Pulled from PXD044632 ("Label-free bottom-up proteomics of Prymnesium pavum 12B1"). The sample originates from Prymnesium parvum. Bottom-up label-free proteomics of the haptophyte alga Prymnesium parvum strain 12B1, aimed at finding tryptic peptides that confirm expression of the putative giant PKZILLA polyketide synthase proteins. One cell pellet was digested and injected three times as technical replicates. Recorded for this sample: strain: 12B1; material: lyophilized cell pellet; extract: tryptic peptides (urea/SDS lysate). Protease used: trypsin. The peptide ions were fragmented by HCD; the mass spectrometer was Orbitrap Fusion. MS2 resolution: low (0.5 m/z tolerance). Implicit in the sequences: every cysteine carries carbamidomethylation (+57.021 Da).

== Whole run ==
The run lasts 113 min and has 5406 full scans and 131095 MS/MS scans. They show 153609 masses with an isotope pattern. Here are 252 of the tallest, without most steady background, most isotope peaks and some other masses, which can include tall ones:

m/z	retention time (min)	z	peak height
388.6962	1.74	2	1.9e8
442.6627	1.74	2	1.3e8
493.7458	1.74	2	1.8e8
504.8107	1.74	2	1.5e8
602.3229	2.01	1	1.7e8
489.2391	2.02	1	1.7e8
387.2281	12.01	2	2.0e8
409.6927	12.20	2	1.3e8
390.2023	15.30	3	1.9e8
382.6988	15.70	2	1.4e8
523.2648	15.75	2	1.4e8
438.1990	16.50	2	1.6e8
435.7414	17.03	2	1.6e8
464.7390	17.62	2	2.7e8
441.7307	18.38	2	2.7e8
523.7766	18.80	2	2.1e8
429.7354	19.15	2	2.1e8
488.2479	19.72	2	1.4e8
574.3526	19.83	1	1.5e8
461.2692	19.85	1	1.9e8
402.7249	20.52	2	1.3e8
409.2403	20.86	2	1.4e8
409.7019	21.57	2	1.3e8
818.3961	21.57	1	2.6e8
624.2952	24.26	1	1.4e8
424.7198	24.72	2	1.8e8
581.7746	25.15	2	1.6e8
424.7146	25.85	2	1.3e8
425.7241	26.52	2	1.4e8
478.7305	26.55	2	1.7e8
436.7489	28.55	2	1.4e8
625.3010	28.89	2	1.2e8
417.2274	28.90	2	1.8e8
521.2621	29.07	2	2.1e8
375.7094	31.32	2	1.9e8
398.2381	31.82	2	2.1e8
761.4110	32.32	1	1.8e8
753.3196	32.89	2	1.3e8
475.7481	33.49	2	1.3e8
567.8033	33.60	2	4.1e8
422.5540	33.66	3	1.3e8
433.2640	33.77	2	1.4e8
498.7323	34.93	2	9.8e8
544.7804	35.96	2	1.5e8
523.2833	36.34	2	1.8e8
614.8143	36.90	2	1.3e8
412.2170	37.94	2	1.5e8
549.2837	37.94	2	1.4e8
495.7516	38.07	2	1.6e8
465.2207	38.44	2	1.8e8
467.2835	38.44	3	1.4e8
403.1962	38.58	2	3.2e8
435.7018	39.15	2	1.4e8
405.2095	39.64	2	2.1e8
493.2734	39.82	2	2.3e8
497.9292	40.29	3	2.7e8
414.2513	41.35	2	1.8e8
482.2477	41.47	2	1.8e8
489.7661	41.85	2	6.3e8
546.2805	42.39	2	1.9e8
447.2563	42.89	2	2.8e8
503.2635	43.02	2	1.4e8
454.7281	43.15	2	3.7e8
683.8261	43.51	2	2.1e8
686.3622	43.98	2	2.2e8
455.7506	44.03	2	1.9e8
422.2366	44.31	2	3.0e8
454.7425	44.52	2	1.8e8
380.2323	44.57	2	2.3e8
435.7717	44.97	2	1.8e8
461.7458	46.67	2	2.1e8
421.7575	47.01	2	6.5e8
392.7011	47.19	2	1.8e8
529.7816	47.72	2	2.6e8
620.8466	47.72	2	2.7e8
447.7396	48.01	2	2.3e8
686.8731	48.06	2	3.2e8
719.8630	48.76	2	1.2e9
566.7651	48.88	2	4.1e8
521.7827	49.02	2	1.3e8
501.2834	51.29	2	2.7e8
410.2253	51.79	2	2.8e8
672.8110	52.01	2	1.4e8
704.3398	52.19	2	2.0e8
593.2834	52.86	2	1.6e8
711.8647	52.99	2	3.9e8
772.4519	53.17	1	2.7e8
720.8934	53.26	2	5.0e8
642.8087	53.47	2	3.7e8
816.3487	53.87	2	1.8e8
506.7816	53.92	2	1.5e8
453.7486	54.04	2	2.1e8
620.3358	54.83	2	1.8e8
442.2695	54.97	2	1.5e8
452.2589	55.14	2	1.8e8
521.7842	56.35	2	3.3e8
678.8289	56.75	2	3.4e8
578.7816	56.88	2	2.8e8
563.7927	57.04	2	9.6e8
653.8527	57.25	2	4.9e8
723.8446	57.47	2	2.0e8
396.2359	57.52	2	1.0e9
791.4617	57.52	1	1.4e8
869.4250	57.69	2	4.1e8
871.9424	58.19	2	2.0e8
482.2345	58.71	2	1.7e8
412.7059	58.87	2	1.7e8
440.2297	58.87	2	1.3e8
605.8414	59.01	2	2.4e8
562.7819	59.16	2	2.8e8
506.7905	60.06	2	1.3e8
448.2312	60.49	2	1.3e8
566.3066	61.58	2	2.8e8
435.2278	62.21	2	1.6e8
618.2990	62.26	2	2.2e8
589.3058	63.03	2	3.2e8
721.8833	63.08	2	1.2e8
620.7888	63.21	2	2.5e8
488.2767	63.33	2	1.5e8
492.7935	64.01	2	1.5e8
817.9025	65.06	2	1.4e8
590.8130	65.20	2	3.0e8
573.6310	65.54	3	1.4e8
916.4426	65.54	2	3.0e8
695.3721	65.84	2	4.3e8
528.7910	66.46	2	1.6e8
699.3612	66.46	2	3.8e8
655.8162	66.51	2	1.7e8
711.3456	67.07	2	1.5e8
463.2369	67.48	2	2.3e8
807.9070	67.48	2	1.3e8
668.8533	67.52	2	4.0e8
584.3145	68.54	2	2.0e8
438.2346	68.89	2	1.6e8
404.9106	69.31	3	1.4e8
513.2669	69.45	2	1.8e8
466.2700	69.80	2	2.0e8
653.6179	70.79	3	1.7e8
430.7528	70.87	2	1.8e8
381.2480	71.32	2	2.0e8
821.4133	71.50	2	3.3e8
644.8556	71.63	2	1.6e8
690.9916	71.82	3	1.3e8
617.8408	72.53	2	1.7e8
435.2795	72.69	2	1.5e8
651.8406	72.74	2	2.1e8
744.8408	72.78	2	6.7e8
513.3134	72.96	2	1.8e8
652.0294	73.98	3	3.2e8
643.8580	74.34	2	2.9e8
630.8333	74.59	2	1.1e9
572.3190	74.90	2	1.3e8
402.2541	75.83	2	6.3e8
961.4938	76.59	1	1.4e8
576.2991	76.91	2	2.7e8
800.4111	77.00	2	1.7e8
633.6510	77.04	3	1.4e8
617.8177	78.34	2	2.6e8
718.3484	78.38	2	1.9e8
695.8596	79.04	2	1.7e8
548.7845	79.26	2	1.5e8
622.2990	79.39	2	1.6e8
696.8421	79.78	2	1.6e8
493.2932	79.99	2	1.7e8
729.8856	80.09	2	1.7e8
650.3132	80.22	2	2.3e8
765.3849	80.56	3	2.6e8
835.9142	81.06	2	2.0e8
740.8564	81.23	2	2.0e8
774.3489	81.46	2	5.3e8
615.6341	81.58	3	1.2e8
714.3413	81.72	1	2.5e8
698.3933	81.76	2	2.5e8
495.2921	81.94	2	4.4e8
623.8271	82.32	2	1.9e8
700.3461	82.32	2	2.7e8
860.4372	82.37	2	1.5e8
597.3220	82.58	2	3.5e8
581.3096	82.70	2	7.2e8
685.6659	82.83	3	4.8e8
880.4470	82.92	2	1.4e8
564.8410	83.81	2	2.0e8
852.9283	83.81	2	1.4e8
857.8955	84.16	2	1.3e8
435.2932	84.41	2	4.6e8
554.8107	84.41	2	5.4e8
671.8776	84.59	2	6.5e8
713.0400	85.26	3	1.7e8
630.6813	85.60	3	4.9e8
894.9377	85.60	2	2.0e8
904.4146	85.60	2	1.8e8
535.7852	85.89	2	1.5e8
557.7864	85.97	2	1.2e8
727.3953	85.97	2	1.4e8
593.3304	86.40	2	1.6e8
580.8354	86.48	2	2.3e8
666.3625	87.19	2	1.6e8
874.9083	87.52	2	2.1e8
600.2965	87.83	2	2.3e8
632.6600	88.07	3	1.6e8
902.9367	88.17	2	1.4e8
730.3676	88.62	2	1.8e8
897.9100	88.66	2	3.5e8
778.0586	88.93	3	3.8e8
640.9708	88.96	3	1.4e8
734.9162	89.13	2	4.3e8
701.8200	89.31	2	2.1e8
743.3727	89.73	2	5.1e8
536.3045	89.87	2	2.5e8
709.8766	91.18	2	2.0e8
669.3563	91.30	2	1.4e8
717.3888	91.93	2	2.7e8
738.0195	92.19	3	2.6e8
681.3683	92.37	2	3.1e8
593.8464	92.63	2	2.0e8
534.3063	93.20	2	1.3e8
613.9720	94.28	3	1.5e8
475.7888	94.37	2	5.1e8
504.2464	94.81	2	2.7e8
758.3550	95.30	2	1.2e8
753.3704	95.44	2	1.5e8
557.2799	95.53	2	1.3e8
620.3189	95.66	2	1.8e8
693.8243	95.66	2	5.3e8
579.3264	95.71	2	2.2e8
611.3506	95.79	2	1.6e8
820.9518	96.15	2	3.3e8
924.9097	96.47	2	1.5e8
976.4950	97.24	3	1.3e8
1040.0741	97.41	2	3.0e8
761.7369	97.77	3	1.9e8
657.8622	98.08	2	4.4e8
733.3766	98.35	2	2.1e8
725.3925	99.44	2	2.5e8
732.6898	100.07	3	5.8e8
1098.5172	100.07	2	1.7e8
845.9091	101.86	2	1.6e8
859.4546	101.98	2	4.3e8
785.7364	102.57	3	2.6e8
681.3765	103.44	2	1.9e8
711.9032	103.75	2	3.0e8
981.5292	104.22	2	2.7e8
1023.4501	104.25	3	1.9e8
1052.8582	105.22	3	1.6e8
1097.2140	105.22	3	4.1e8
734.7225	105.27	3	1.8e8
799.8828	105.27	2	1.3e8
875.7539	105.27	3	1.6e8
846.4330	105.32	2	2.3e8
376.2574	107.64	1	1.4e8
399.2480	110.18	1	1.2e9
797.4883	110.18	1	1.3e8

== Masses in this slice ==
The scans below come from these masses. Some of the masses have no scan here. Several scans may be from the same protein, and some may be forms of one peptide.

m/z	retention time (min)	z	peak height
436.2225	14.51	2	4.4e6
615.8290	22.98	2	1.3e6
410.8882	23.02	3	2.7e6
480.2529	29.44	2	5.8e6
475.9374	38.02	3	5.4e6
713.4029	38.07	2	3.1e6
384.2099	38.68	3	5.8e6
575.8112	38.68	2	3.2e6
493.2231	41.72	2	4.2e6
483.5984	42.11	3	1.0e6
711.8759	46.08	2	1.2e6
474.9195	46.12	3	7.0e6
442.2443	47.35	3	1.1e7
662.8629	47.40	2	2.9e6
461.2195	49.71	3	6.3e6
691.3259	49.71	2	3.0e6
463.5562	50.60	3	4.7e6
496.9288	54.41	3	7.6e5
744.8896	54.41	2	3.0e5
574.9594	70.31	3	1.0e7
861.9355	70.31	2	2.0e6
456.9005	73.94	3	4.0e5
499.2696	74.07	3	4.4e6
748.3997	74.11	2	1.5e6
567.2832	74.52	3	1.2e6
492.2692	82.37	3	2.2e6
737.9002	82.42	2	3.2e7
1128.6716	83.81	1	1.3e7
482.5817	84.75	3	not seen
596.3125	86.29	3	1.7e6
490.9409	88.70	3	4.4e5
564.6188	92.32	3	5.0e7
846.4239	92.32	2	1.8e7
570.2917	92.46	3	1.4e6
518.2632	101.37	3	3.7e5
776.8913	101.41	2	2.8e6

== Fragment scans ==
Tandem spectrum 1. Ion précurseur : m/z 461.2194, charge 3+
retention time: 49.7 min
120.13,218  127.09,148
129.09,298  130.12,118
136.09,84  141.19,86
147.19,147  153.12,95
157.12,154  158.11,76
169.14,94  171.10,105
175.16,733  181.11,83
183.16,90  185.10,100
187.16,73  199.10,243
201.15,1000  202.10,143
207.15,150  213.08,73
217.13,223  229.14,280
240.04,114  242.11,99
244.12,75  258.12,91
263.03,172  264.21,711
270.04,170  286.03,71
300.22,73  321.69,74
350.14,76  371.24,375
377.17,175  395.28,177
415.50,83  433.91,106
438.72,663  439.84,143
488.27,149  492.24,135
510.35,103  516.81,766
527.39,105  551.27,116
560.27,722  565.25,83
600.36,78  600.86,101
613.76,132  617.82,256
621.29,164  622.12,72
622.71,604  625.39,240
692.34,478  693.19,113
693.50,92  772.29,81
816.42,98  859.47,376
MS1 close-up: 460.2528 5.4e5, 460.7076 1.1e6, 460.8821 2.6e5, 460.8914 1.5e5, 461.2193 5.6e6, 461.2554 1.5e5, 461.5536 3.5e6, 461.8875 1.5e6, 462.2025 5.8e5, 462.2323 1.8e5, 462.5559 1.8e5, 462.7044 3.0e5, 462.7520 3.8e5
Proposed peptide: M(ox)DSGVSFDRPVR
How sure: very high, 99%
Source protein: Light harvesting protein (AB1Y20_008348, A0AB34IR02)
Labelled peaks: [(175.16, "y(1)+"), (371.24, "y(3)+"), (527.39, "y(4)+"), (321.69, "y(5)++"), (395.28, "y(6)++"), (438.72, "y(7)++"), (516.81, "y(9)++"), (560.27, "y(10)++"), (617.82, "y(11)++"), (263.03, "b(2)+"), (350.14, "b(3)+"), (157.12, "y(1)-H2O+"), (510.35, "y(4)-NH3+"), (625.39, "y(5)-NH3+"), (264.21, "y(6)+++ or y(4)++"), (488.27, "y(8)++ or b(5)-H2O+"), (120.13, "F immonium")]

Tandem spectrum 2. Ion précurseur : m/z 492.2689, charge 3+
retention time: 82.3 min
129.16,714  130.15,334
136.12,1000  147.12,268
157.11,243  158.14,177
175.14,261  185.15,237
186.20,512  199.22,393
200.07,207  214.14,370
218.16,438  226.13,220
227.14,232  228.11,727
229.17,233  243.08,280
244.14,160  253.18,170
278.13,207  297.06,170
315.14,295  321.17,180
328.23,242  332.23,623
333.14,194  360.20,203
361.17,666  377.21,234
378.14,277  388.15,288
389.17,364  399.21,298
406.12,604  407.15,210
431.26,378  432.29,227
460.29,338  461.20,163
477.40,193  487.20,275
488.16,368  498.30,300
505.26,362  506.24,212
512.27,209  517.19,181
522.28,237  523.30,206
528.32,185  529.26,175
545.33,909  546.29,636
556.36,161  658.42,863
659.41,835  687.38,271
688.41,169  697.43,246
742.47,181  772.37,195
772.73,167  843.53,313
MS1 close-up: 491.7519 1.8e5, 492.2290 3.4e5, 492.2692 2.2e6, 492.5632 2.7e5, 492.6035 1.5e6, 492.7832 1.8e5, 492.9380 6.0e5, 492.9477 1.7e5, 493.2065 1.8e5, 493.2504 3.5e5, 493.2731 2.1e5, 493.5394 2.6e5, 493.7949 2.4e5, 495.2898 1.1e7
Proposed peptide: QGGYVQALINVNAK
How sure: very high, 99%
Source protein: Uncharacterized protein (AB1Y20_015490, A0AB34K346)
Labelled peaks: [(147.12, "y(1)+"), (218.16, "y(2)+"), (332.23, "y(3)+"), (431.26, "y(4)+"), (545.33, "y(5)+"), (658.42, "y(6)+"), (186.20, "b(2)+"), (243.08, "b(3)+"), (406.12, "b(4)+"), (505.26, "b(5)+"), (129.16, "y(1)-H2O+"), (315.14, "y(3)-NH3+"), (528.32, "y(5)-NH3+"), (226.13, "b(3)-NH3+"), (388.15, "b(4)-H2O+"), (389.17, "b(4)-NH3+"), (136.12, "Y immonium"), (407.15, "b(4)+ iso1")]

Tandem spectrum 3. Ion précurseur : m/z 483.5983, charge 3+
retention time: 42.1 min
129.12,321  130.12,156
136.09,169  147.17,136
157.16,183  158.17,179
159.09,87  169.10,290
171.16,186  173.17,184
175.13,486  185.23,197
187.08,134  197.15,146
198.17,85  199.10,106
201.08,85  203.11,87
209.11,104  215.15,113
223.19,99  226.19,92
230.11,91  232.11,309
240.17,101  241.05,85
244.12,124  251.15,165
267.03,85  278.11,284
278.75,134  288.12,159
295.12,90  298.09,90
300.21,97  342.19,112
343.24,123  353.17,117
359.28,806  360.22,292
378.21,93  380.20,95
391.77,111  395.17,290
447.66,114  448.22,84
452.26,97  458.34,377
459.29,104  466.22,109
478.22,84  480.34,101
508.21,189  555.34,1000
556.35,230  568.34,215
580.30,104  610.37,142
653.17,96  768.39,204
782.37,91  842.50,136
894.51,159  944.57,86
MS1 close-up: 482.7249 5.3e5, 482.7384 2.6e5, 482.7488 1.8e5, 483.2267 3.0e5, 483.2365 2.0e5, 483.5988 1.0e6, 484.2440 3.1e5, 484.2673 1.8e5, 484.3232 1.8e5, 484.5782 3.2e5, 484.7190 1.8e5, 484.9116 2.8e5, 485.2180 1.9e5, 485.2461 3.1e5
Proposed peptide: KEHLVDGDPVAIR
How sure: very high, 99%
Source protein: xanthine dehydrogenase (AB1Y20_010508, A0AB34ISG0)
Labelled peaks: [(175.13, "y(1)+"), (288.12, "y(2)+"), (359.28, "y(3)+"), (458.34, "y(4)+"), (555.34, "y(5)+"), (842.50, "y(8)+"), (395.17, "b(3)+"), (508.21, "b(4)+"), (894.51, "b(8)+"), (447.66, "b(8)++"), (342.19, "y(3)-NH3+"), (240.17, "b(2)-H2O+"), (378.21, "b(3)-NH3+"), (230.11, "a(2)+"), (459.29, "y(4)+ iso1"), (556.35, "y(5)+ iso1")]

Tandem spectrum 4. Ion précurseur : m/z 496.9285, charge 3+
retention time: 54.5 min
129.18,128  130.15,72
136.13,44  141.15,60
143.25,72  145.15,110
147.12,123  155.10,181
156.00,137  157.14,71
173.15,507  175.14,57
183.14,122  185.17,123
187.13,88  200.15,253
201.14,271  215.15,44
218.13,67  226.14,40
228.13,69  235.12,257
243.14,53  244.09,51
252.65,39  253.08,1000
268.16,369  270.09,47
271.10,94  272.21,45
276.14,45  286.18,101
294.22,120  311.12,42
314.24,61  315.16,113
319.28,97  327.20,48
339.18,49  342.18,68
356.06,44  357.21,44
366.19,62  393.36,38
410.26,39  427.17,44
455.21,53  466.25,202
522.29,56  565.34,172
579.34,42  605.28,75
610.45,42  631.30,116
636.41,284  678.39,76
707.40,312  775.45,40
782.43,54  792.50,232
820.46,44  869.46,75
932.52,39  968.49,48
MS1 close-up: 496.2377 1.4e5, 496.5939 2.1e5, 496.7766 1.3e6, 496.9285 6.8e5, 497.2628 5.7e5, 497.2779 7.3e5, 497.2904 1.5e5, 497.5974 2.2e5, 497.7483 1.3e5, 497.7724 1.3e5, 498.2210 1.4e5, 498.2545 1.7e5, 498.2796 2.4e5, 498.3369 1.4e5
Proposed peptide: NISRPEQAAEVFK
How sure: very high, 99%
Source protein: J domain-containing protein (AB1Y20_011259, A0AB34IM25)
Labelled peaks: [(147.12, "y(1)+"), (294.22, "y(2)+"), (393.36, "y(3)+"), (522.29, "y(4)+"), (792.50, "y(7)+"), (631.30, "y(11)++"), (228.13, "b(2)+"), (315.16, "b(3)+"), (129.18, "y(1)-H2O+"), (200.15, "a(2)+")]

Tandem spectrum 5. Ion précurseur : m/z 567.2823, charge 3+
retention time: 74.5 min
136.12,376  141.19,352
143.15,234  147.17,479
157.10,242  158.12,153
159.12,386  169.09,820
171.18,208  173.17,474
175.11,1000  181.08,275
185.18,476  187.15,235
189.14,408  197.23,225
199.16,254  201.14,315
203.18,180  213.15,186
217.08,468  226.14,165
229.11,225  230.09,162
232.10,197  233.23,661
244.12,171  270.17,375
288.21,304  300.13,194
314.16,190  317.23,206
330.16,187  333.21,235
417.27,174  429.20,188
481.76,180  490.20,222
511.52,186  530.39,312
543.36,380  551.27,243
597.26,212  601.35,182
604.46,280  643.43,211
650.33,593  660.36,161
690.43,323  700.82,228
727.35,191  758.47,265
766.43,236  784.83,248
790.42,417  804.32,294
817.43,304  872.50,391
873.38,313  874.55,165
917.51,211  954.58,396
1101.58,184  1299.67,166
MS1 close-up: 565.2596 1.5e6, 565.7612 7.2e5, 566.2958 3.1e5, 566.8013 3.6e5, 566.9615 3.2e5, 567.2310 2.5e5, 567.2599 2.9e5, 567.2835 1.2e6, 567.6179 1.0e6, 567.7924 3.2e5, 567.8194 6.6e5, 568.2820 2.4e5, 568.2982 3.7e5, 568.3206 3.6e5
Proposed peptide: MPATPTFHTDGNLGLK
How sure: very high, 99%
Source protein: Uncharacterized protein (AB1Y20_001586, A0AB34KCZ7)
Labelled peaks: [(147.17, "y(1)+"), (317.23, "y(3)+"), (159.12, "y(3)++"), (601.35, "y(6)+"), (817.43, "y(8)+"), (954.58, "y(9)+"), (1101.58, "y(10)+"), (551.27, "y(10)++"), (1299.67, "y(12)+"), (650.33, "y(12)++"), (700.82, "y(13)++"), (784.83, "y(15)++"), (229.11, "b(2)+"), (300.13, "b(3)+"), (201.14, "a(2)+")]

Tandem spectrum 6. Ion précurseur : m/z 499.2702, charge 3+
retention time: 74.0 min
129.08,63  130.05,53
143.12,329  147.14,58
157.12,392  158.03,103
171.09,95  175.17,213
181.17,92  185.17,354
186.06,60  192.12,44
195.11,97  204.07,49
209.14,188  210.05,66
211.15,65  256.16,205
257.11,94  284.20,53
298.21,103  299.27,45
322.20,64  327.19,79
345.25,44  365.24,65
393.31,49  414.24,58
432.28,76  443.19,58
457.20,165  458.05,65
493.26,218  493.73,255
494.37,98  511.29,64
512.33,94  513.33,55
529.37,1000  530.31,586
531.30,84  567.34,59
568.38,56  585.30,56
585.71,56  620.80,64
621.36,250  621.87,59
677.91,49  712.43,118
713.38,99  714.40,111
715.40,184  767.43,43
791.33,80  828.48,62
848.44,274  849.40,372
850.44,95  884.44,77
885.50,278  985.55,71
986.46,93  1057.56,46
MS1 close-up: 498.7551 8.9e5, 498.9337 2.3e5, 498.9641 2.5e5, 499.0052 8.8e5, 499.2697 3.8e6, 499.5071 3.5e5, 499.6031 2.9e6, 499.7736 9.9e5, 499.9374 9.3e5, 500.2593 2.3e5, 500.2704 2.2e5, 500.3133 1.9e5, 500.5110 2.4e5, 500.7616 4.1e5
Proposed peptide: AAIALAHGFDPSAVR
How sure: very high, 99%
Source protein: Ubiquitin-like domain-containing protein (AB1Y20_019679, A0AB34JWK9)
Labelled peaks: [(175.17, "y(1)+"), (345.25, "y(3)+"), (432.28, "y(4)+"), (529.37, "y(5)+"), (791.33, "y(7)+"), (848.44, "y(8)+"), (985.55, "y(9)+"), (585.30, "y(11)++"), (620.80, "y(12)++"), (143.12, "b(2)+"), (256.16, "b(3)+"), (327.19, "b(4)+"), (157.12, "y(1)-H2O+"), (512.33, "y(5)-NH3+"), (567.34, "b(12)-H2O++")]

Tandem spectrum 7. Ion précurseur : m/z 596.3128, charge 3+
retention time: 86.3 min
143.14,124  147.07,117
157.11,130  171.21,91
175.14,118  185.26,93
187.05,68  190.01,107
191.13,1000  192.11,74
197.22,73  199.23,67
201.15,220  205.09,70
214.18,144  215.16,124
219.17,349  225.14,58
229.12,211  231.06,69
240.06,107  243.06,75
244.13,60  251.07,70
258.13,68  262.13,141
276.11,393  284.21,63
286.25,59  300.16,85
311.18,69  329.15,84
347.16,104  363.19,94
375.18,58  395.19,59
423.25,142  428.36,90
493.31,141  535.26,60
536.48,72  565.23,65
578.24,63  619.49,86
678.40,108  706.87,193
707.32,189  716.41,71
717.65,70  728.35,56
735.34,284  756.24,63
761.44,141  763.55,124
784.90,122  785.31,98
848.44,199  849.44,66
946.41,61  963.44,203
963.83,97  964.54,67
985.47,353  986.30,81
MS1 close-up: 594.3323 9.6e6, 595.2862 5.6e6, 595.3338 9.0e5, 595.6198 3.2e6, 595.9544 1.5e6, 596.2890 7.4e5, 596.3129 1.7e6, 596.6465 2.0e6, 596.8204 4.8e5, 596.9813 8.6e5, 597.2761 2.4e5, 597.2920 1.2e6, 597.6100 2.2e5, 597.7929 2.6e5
Proposed peptide: AFGVGLSAVHIAETATDK
How sure: very high, 99%
Source protein: xanthine dehydrogenase (AB1Y20_010508, A0AB34ISG0)
Labelled peaks: [(147.07, "y(1)+"), (262.13, "y(2)+"), (363.19, "y(3)+"), (535.26, "y(5)+"), (735.34, "y(7)+"), (848.44, "y(8)+"), (985.47, "y(9)+"), (493.31, "y(9)++"), (578.24, "y(11)++"), (678.40, "y(13)++"), (706.87, "y(14)++"), (784.90, "y(16)++"), (219.17, "b(2)+"), (276.11, "b(3)+"), (375.18, "b(4)+"), (763.55, "b(16)++"), (201.15, "b(2)-H2O+"), (258.13, "b(3)-H2O+"), (191.13, "a(2)+"), (347.16, "a(4)+"), (986.30, "y(9)+ iso1")]

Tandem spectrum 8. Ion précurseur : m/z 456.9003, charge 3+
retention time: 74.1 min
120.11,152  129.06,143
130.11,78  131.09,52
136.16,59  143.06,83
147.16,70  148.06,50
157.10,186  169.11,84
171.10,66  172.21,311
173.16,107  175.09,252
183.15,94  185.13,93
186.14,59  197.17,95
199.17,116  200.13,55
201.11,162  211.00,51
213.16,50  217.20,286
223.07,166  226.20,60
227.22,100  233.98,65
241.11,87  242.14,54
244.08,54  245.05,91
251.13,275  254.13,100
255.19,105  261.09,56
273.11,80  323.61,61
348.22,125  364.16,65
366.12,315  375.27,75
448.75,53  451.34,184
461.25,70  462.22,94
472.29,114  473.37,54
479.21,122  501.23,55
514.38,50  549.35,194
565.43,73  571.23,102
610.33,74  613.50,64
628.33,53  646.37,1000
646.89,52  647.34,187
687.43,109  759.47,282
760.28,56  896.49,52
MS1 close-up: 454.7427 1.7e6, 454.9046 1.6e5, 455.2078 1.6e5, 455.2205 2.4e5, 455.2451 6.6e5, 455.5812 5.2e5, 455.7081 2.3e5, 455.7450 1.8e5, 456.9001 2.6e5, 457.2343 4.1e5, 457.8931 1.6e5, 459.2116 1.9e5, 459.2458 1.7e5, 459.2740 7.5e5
Proposed peptide: MLDLHLPSSAER
How sure: very high, 99%
Source protein: Sec1 family domain-containing protein 1 (AB1Y20_018475, A0AB34JRU9)
Labelled peaks: [(175.09, "y(1)+"), (375.27, "y(3)+"), (462.22, "y(4)+"), (549.35, "y(5)+"), (646.37, "y(6)+"), (323.61, "y(6)++"), (759.47, "y(7)+"), (896.49, "y(8)+"), (448.75, "y(8)++"), (245.05, "b(2)+"), (610.33, "b(5)+"), (157.10, "y(1)-H2O+"), (227.22, "b(2)-H2O+"), (217.20, "a(2)+"), (451.34, "precursor-H2O+++"), (760.28, "y(7)+ iso1")]

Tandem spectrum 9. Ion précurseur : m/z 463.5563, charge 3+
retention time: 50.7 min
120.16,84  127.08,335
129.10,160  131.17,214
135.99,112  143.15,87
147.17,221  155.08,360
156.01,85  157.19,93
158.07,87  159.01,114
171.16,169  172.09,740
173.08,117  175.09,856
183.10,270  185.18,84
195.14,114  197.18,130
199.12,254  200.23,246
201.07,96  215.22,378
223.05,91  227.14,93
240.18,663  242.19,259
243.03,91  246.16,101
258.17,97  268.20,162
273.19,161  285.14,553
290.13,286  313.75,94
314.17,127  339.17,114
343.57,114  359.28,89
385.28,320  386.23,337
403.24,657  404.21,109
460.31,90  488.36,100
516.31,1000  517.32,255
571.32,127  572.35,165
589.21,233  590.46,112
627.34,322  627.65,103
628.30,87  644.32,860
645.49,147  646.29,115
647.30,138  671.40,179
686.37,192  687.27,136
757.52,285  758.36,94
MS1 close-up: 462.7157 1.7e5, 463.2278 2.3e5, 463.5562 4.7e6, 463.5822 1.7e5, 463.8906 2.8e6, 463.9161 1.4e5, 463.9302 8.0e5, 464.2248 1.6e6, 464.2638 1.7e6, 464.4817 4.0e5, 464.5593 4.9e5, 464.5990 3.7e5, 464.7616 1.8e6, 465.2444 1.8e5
Proposed peptide: none found

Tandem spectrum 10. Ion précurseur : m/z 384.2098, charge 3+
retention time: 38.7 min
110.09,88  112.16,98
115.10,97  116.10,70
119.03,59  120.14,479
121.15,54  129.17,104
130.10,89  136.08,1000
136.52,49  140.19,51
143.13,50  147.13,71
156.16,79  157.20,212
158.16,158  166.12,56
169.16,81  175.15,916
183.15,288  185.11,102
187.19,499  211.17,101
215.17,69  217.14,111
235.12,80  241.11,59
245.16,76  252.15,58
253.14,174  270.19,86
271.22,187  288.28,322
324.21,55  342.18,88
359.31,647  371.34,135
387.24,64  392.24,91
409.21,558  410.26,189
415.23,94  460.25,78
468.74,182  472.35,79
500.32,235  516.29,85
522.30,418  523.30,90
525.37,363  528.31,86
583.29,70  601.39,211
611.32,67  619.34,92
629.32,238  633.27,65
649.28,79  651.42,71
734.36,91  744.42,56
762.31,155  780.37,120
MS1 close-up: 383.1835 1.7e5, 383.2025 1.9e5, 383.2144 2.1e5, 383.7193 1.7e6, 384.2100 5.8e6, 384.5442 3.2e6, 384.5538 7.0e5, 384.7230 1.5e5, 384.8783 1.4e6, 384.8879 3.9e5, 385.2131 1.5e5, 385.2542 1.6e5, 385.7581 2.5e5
Proposed peptide: TLREEYAIR
How sure: very high, 99%
Source protein: Uncharacterized protein (AB1Y20_005918, A0AB34J1R2)
Labelled peaks: [(175.15, "y(1)+"), (288.28, "y(2)+"), (359.31, "y(3)+"), (522.30, "y(4)+"), (651.42, "y(5)+"), (780.37, "y(6)+"), (468.74, "y(7)++"), (525.37, "y(8)++"), (215.17, "b(2)+"), (371.34, "b(3)+"), (500.32, "b(4)+"), (629.32, "b(5)+"), (270.19, "y(2)-H2O+"), (271.22, "y(2)-NH3+"), (611.32, "b(5)-H2O+"), (187.19, "a(2)+"), (136.08, "Y immonium"), (523.30, "y(4)+ iso1")]

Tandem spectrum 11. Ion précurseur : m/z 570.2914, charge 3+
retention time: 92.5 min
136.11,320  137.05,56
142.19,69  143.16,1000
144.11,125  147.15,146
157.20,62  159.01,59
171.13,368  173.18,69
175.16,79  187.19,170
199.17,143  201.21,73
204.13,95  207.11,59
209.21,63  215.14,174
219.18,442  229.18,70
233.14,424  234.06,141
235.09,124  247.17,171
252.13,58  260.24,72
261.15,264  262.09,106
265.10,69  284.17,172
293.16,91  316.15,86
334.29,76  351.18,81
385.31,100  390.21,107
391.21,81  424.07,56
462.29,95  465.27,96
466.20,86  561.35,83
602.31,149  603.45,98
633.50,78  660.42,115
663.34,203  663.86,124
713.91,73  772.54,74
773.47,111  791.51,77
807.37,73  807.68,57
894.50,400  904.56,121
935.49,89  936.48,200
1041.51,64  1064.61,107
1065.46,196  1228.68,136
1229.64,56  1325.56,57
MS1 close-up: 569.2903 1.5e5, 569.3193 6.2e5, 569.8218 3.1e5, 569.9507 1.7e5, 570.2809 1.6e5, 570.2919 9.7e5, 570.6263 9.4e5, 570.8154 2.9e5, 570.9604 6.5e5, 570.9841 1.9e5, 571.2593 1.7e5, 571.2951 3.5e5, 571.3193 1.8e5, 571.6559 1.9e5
Proposed peptide: GLLTPYEYGLHNFGK
How sure: very high, 99%
Source protein: Uncharacterized protein (AB1Y20_009249, A0AB34K3U3)
Labelled peaks: [(147.15, "y(1)+"), (204.13, "y(2)+"), (351.18, "y(3)+"), (465.27, "y(4)+"), (233.14, "y(4)++"), (602.31, "y(5)+"), (772.54, "y(7)+"), (935.49, "y(8)+"), (1064.61, "y(9)+"), (171.13, "b(2)+"), (284.17, "b(3)+"), (385.31, "b(4)+"), (187.19, "y(2)-NH3+"), (334.29, "y(3)-NH3+"), (143.16, "a(2)+"), (136.11, "Y immonium")]

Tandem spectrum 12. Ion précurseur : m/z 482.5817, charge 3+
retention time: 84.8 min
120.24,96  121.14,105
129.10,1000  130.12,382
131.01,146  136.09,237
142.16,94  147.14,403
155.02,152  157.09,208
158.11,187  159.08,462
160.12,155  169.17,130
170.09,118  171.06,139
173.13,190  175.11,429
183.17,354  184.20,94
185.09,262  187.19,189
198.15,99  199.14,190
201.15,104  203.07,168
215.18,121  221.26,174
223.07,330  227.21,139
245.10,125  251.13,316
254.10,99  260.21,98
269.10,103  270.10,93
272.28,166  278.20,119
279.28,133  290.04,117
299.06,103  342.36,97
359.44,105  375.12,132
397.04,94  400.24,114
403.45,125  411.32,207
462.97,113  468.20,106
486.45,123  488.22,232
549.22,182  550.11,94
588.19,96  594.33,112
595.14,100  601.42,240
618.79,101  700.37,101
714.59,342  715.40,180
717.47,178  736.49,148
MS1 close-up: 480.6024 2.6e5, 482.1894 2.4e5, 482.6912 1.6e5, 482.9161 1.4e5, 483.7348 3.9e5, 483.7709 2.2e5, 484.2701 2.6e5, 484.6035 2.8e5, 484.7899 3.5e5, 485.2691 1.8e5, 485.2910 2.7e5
Proposed peptide: GVNALGAGAWSDSLK
How sure: very high, 99%
Source protein: Fibronectin type-III domain-containing protein (AB1Y20_008477, A0AB34ITZ6)
Labelled peaks: [(147.14, "y(1)+"), (260.21, "y(2)+"), (549.22, "y(5)+"), (157.09, "b(2)+"), (129.10, "a(2)+ or y(1)-H2O+"), (159.08, "W immonium")]

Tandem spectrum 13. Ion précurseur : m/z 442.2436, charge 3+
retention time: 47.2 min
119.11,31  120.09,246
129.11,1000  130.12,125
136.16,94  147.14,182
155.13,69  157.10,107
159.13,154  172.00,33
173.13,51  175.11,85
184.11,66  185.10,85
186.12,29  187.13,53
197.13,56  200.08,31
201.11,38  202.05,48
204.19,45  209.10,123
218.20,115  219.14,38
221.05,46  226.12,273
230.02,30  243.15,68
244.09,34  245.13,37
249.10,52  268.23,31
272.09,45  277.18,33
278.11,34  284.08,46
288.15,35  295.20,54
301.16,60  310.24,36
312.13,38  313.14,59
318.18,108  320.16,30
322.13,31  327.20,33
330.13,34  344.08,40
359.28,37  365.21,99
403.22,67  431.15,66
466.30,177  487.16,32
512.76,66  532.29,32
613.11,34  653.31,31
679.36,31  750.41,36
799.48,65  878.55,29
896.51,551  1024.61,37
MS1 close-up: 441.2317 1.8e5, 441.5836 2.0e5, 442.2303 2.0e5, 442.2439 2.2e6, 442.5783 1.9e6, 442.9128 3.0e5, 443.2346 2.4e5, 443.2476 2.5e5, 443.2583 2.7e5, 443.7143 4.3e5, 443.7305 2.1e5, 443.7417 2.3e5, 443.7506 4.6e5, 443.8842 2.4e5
Proposed peptide: VSNKPGYITFAK
How sure: very high, 99%
Source protein: peptidylprolyl isomerase (AB1Y20_004552, A0AB34IYF0)
Labelled peaks: [(147.14, "y(1)+"), (218.20, "y(2)+"), (365.21, "y(3)+"), (466.30, "y(4)+"), (799.48, "y(7)+"), (896.51, "y(8)+"), (1024.61, "y(9)+"), (187.13, "b(2)+"), (301.16, "b(3)+"), (129.11, "y(1)-H2O+"), (201.11, "y(2)-NH3+"), (159.13, "a(2)+"), (120.09, "F immonium"), (136.16, "Y immonium")]

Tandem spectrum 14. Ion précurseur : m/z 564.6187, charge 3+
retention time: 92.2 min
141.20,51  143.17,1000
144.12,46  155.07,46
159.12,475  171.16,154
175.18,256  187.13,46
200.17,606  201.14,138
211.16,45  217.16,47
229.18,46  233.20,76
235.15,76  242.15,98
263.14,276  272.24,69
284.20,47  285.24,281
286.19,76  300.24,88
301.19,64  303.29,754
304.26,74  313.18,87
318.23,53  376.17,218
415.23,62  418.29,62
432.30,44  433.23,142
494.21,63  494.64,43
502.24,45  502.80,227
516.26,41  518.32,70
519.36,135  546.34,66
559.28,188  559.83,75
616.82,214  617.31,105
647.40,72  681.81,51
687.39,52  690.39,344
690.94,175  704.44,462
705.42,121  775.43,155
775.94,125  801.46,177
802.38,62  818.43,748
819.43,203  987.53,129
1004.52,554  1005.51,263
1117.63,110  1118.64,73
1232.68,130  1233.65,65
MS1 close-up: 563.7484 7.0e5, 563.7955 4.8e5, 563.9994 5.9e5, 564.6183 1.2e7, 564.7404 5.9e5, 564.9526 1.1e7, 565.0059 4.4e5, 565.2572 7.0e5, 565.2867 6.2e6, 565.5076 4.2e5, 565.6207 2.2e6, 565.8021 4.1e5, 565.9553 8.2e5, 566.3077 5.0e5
Proposed peptide: AAGLFDLWNGQTDKR
How sure: very high, 99%
Source protein: Light harvesting protein (AB1Y20_008348, A0AB34IR02)
Labelled peaks: [(175.18, "y(1)+"), (303.29, "y(2)+"), (418.29, "y(3)+"), (519.36, "y(4)+"), (647.40, "y(5)+"), (704.44, "y(6)+"), (818.43, "y(7)+"), (1004.52, "y(8)+"), (502.80, "y(8)++"), (1117.63, "y(9)+"), (1232.68, "y(10)+"), (616.82, "y(10)++"), (690.39, "y(11)++"), (775.43, "y(13)++"), (143.17, "b(2)+"), (200.17, "b(3)+"), (313.18, "b(4)+"), (687.39, "y(6)-NH3+"), (801.46, "y(7)-NH3+"), (987.53, "y(8)-NH3+"), (432.30, "a(5)+"), (285.24, "y(2)-H2O+ or a(4)+"), (159.12, "W immonium"), (705.42, "y(6)+ iso1"), (802.38, "y(7)-NH3+ iso1"), (819.43, "y(7)+ iso1"), (1005.51, "y(8)+ iso1"), (1118.64, "y(9)+ iso1"), (1233.65, "y(10)+ iso1")]

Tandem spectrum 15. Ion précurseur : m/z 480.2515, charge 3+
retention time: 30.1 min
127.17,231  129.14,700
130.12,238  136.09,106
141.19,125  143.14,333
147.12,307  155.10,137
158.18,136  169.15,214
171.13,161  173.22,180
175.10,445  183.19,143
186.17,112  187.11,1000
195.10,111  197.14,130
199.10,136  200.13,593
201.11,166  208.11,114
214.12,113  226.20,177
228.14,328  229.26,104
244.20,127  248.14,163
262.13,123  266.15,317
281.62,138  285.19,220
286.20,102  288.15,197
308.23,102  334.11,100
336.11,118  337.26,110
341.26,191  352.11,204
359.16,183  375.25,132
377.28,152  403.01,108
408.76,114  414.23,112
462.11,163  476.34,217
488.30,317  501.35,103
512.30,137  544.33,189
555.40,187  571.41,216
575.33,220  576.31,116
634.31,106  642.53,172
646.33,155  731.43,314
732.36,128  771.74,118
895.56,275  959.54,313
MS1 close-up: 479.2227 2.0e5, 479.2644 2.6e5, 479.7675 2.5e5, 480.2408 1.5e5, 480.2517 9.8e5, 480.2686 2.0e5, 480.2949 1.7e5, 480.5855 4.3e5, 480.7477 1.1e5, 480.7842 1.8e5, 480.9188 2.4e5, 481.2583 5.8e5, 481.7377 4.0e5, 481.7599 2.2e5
Proposed peptide: DVHKPQVM(ox)EALR
How sure: very high, 99%
Source protein: Ribosomal protein L10e/L16 domain-containing protein (AB1Y20_003909, A0AB34J8C3)
Labelled peaks: [(175.10, "y(1)+"), (288.15, "y(2)+"), (359.16, "y(3)+"), (488.30, "y(4)+"), (959.54, "y(8)+"), (544.33, "y(9)++"), (352.11, "b(3)+"), (476.34, "b(8)++"), (334.11, "b(3)-H2O+"), (187.11, "a(2)+")]

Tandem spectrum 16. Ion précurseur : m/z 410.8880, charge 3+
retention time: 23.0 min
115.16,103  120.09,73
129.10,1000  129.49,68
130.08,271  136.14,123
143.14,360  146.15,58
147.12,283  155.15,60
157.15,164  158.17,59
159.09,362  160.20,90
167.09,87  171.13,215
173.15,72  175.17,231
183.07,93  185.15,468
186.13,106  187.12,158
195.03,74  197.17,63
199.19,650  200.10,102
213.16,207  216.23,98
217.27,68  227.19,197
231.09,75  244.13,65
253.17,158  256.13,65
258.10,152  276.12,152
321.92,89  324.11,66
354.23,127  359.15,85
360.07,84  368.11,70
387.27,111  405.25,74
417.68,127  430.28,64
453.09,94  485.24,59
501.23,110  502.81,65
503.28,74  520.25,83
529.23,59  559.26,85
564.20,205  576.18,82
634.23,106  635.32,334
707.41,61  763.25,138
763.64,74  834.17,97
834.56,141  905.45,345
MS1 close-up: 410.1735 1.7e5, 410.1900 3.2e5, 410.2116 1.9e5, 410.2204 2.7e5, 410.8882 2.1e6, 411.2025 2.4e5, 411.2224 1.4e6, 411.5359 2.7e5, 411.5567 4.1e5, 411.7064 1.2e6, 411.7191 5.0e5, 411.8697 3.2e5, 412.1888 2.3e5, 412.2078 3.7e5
Proposed peptide: ILVAAKDDEEK
How sure: very high, 99%
Source protein: Uncharacterized protein (AB1Y20_011128, A0AB34IKY5)
Labelled peaks: [(147.12, "y(1)+"), (276.12, "y(2)+"), (405.25, "y(3)+"), (520.25, "y(4)+"), (635.32, "y(5)+"), (763.25, "y(6)+"), (417.68, "y(7)++"), (905.45, "y(8)+"), (453.09, "y(8)++"), (502.81, "y(9)++"), (559.26, "y(10)++"), (227.19, "b(2)+"), (129.10, "y(1)-H2O+"), (199.19, "a(2)+")]

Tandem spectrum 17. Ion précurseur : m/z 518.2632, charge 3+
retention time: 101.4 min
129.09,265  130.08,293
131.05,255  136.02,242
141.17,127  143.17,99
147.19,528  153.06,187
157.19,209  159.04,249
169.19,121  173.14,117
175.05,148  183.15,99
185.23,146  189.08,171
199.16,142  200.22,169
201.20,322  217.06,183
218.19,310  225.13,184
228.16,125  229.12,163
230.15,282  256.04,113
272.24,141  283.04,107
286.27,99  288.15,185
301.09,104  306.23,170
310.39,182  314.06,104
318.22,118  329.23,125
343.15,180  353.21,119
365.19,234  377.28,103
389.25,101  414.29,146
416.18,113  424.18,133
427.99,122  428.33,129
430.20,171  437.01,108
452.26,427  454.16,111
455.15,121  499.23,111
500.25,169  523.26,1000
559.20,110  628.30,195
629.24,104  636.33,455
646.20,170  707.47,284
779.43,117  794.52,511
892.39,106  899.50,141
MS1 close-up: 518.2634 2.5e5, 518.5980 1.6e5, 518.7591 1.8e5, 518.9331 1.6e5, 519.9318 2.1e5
Proposed peptide: TDTQAELSALASFAK
How sure: very high, 99%
Source protein: formate C-acetyltransferase (AB1Y20_021659, A0AB34JJA9)
Labelled peaks: [(147.19, "y(1)+"), (218.19, "y(2)+"), (365.19, "y(3)+"), (183.15, "y(3)++"), (452.26, "y(4)+"), (523.26, "y(5)+"), (636.33, "y(6)+"), (707.47, "y(7)+"), (794.52, "y(8)+"), (217.06, "b(2)+"), (318.22, "b(3)+"), (646.20, "b(6)+"), (129.09, "y(1)-H2O+"), (130.08, "y(1)-NH3+"), (499.23, "b(5)-H2O+"), (500.25, "b(5)-NH3+"), (628.30, "b(6)-H2O+"), (189.08, "a(2)+")]

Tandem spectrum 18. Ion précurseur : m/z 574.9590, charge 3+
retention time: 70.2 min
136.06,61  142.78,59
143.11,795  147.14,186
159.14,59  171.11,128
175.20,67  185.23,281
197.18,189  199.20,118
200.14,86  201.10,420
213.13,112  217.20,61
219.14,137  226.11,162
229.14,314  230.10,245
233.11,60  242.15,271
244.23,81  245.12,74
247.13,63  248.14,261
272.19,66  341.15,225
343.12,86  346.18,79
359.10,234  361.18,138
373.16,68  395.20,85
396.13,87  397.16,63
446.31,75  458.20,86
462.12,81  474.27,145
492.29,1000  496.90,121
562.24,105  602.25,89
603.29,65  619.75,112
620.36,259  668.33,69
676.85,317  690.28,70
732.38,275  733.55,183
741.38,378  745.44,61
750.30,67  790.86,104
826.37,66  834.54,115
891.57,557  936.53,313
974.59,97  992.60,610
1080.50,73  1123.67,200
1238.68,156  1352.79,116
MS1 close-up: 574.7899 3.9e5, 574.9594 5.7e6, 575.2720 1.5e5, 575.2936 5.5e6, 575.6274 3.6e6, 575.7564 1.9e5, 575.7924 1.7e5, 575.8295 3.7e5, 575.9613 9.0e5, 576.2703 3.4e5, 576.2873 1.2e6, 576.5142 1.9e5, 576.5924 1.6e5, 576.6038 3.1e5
Proposed peptide: AAVENDMTGTLKPFTK
How sure: very high, 99%
Source protein: Uncharacterized protein (AB1Y20_009951, A0AB34K5Z0)
Labelled peaks: [(147.14, "y(1)+"), (248.14, "y(2)+"), (395.20, "y(3)+"), (492.29, "y(4)+"), (247.13, "y(4)++"), (620.36, "y(5)+"), (834.54, "y(7)+"), (891.57, "y(8)+"), (446.31, "y(8)++"), (992.60, "y(9)+"), (496.90, "y(9)++"), (1123.67, "y(10)+"), (562.24, "y(10)++"), (1238.68, "y(11)+"), (619.75, "y(11)++"), (1352.79, "y(12)+"), (676.85, "y(12)++"), (741.38, "y(13)++"), (790.86, "y(14)++"), (826.37, "y(15)++"), (143.11, "b(2)+"), (242.15, "b(3)+"), (474.27, "y(4)-H2O+"), (974.59, "y(9)-H2O+"), (732.38, "y(13)-H2O++")]

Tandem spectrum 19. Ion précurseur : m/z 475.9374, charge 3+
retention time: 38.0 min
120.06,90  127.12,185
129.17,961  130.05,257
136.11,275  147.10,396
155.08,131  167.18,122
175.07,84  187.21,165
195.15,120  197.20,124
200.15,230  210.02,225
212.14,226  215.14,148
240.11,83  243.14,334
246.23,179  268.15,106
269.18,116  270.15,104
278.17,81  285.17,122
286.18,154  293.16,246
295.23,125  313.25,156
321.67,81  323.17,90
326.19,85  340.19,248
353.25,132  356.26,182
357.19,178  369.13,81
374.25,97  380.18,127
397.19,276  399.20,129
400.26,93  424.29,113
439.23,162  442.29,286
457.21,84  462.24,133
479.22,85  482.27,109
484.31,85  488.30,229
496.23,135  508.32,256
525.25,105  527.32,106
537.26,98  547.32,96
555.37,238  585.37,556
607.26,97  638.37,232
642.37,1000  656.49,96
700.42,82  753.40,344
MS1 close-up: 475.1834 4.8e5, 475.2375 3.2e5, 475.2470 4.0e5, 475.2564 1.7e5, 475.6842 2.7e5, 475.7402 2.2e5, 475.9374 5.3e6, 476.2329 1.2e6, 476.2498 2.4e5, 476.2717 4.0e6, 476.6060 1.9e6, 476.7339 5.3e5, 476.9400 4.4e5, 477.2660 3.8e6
Proposed peptide: AKIELTQGPNQVK
How sure: very high, 99%
Source protein: Uncharacterized protein (AB1Y20_016722, A0AB34IBW7)
Labelled peaks: [(147.10, "y(1)+"), (246.23, "y(2)+"), (374.25, "y(3)+"), (488.30, "y(4)+"), (585.37, "y(5)+"), (642.37, "y(6)+"), (321.67, "y(6)++"), (200.15, "b(2)+"), (313.25, "b(3)+"), (442.29, "b(4)+"), (555.37, "b(5)+"), (278.17, "b(5)++"), (656.49, "b(6)+"), (129.17, "y(1)-H2O+"), (356.26, "y(3)-H2O+"), (753.40, "y(7)-NH3+"), (295.23, "b(3)-H2O+"), (424.29, "b(4)-H2O+")]

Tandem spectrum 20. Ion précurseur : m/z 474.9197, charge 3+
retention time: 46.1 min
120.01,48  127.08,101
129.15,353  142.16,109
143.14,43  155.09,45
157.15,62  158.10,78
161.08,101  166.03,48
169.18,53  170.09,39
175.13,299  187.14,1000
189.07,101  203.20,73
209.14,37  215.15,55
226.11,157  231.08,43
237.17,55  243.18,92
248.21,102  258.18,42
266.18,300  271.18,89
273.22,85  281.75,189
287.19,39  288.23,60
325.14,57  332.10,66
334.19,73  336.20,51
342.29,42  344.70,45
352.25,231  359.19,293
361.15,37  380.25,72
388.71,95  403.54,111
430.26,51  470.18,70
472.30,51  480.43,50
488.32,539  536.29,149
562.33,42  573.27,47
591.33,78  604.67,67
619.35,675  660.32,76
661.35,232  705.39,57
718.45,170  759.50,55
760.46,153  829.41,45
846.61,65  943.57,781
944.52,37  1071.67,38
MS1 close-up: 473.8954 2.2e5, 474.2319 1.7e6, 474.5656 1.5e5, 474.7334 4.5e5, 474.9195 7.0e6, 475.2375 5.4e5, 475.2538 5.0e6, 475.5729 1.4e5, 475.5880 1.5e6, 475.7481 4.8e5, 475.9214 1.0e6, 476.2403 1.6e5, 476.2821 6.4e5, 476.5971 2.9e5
Compared with scan 15, this peptide measures about 16.00 Da lighter. Recurring here: that scan's b(3)+, y(1)+, y(2)+, y(3)+ and y(4)+. Moved by the same mass, divided by the ion's charge: scan 15's y(8)+ to 943.57, y(9)++ to 536.29.
Proposed peptide: DVHKPQVMEALR
How sure: very high, 99%
Source protein: Ribosomal protein L10e/L16 domain-containing protein (AB1Y20_003909, A0AB34J8C3)
Labelled peaks: [(175.13, "y(1)+"), (288.23, "y(2)+"), (359.19, "y(3)+"), (488.32, "y(4)+"), (619.35, "y(5)+"), (718.45, "y(6)+"), (846.61, "y(7)+"), (943.57, "y(8)+"), (472.30, "y(8)++"), (1071.67, "y(9)+"), (536.29, "y(9)++"), (215.15, "b(2)+"), (352.25, "b(3)+"), (480.43, "b(4)+"), (705.39, "b(6)+"), (157.15, "y(1)-H2O+"), (158.10, "y(1)-NH3+"), (271.18, "y(2)-NH3+"), (342.29, "y(3)-NH3+"), (829.41, "y(7)-NH3+"), (334.19, "b(3)-H2O+"), (187.14, "a(2)+"), (944.52, "y(8)+ iso1")]

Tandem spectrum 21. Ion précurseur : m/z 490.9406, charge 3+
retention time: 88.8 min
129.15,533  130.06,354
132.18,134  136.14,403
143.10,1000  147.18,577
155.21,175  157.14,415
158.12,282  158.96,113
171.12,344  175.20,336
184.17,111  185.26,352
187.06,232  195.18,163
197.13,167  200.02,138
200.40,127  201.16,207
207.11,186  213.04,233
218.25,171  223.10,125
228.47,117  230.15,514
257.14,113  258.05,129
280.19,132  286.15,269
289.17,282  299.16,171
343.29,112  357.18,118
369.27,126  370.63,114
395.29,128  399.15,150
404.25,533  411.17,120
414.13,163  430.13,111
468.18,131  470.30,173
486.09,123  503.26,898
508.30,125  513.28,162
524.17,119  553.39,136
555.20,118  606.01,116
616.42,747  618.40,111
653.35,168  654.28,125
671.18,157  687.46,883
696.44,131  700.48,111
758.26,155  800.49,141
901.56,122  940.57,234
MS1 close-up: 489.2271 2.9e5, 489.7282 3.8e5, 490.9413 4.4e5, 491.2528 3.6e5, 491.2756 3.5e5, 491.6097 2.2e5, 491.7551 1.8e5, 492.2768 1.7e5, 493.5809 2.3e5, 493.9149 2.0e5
Proposed peptide: AVDNLGTIALVDAAK
How sure: very high, 99%
Source protein: NAD(P)-binding domain-containing protein (AB1Y20_020616, A0AB34JXU5)
Labelled peaks: [(147.18, "y(1)+"), (218.25, "y(2)+"), (289.17, "y(3)+"), (404.25, "y(4)+"), (503.26, "y(5)+"), (616.42, "y(6)+"), (687.46, "y(7)+"), (800.49, "y(8)+"), (901.56, "y(9)+"), (700.48, "y(14)++"), (171.12, "b(2)+"), (286.15, "b(3)+"), (513.28, "b(5)+"), (129.15, "y(1)-H2O+"), (201.16, "y(2)-NH3+"), (653.35, "b(7)-H2O+"), (618.40, "b(13)-H2O++"), (143.10, "a(2)+")]

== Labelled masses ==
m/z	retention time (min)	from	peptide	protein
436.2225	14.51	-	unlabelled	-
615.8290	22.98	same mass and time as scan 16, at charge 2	ILVAAKDDEEK	Uncharacterized protein (A0AB34IKY5)
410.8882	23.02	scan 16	ILVAAKDDEEK	Uncharacterized protein (A0AB34IKY5)
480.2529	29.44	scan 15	DVHKPQVM(ox)EALR	Ribosomal protein L10e/L16 domain-containing protein (A0AB34J8C3)
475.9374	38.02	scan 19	AKIELTQGPNQVK	Uncharacterized protein (A0AB34IBW7)
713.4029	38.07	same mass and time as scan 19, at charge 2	AKIELTQGPNQVK	Uncharacterized protein (A0AB34IBW7)
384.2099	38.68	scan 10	TLREEYAIR	Uncharacterized protein (A0AB34J1R2)
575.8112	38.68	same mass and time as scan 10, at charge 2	TLREEYAIR	Uncharacterized protein (A0AB34J1R2)
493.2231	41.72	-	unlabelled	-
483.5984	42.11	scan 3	KEHLVDGDPVAIR	xanthine dehydrogenase (A0AB34ISG0)
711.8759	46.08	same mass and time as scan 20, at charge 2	DVHKPQVMEALR	Ribosomal protein L10e/L16 domain-containing protein (A0AB34J8C3)
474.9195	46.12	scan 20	DVHKPQVMEALR	Ribosomal protein L10e/L16 domain-containing protein (A0AB34J8C3)
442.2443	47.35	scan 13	VSNKPGYITFAK	peptidylprolyl isomerase (A0AB34IYF0)
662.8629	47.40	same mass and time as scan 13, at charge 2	VSNKPGYITFAK	peptidylprolyl isomerase (A0AB34IYF0)
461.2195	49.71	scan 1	M(ox)DSGVSFDRPVR	Light harvesting protein (A0AB34IR02)
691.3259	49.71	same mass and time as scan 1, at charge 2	M(ox)DSGVSFDRPVR	Light harvesting protein (A0AB34IR02)
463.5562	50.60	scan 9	unlabelled	-
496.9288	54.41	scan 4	NISRPEQAAEVFK	J domain-containing protein (A0AB34IM25)
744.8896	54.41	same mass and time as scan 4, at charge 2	NISRPEQAAEVFK	J domain-containing protein (A0AB34IM25)
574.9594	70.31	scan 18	AAVENDMTGTLKPFTK	Uncharacterized protein (A0AB34K5Z0)
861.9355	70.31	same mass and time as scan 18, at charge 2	AAVENDMTGTLKPFTK	Uncharacterized protein (A0AB34K5Z0)
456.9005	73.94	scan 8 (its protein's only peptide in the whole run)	MLDLHLPSSAER	Sec1 family domain-containing protein 1 (A0AB34JRU9) (rests on one peptide)
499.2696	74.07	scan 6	AAIALAHGFDPSAVR	Ubiquitin-like domain-containing protein (A0AB34JWK9)
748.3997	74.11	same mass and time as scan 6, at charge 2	AAIALAHGFDPSAVR	Ubiquitin-like domain-containing protein (A0AB34JWK9)
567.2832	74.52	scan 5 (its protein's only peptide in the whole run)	MPATPTFHTDGNLGLK	Uncharacterized protein (A0AB34KCZ7) (rests on one peptide)
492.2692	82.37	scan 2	QGGYVQALINVNAK	Uncharacterized protein (A0AB34K346)
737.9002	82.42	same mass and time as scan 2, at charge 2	QGGYVQALINVNAK	Uncharacterized protein (A0AB34K346)
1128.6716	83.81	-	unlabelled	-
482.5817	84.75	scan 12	GVNALGAGAWSDSLK	Fibronectin type-III domain-containing protein (A0AB34ITZ6)
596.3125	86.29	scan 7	AFGVGLSAVHIAETATDK	xanthine dehydrogenase (A0AB34ISG0)
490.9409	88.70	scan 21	AVDNLGTIALVDAAK	NAD(P)-binding domain-containing protein (A0AB34JXU5)
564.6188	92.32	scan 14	AAGLFDLWNGQTDKR	Light harvesting protein (A0AB34IR02)
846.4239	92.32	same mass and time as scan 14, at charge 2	AAGLFDLWNGQTDKR	Light harvesting protein (A0AB34IR02)
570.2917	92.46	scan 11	GLLTPYEYGLHNFGK	Uncharacterized protein (A0AB34K3U3)
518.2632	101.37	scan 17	TDTQAELSALASFAK	formate C-acetyltransferase (A0AB34JJA9)
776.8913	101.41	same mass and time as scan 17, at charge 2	TDTQAELSALASFAK	formate C-acetyltransferase (A0AB34JJA9)

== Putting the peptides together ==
- Scans 1 and 14: 2 peptides of Light harvesting protein (AB1Y20_008348, A0AB34IR02). These scans cover residues 28-39 and 170-184 of its 240 residues.
- Scans 3 and 7: 2 peptides of xanthine dehydrogenase (AB1Y20_010508, A0AB34ISG0). These scans cover residues 1136-1153 and 1390-1402 of its 1457 residues.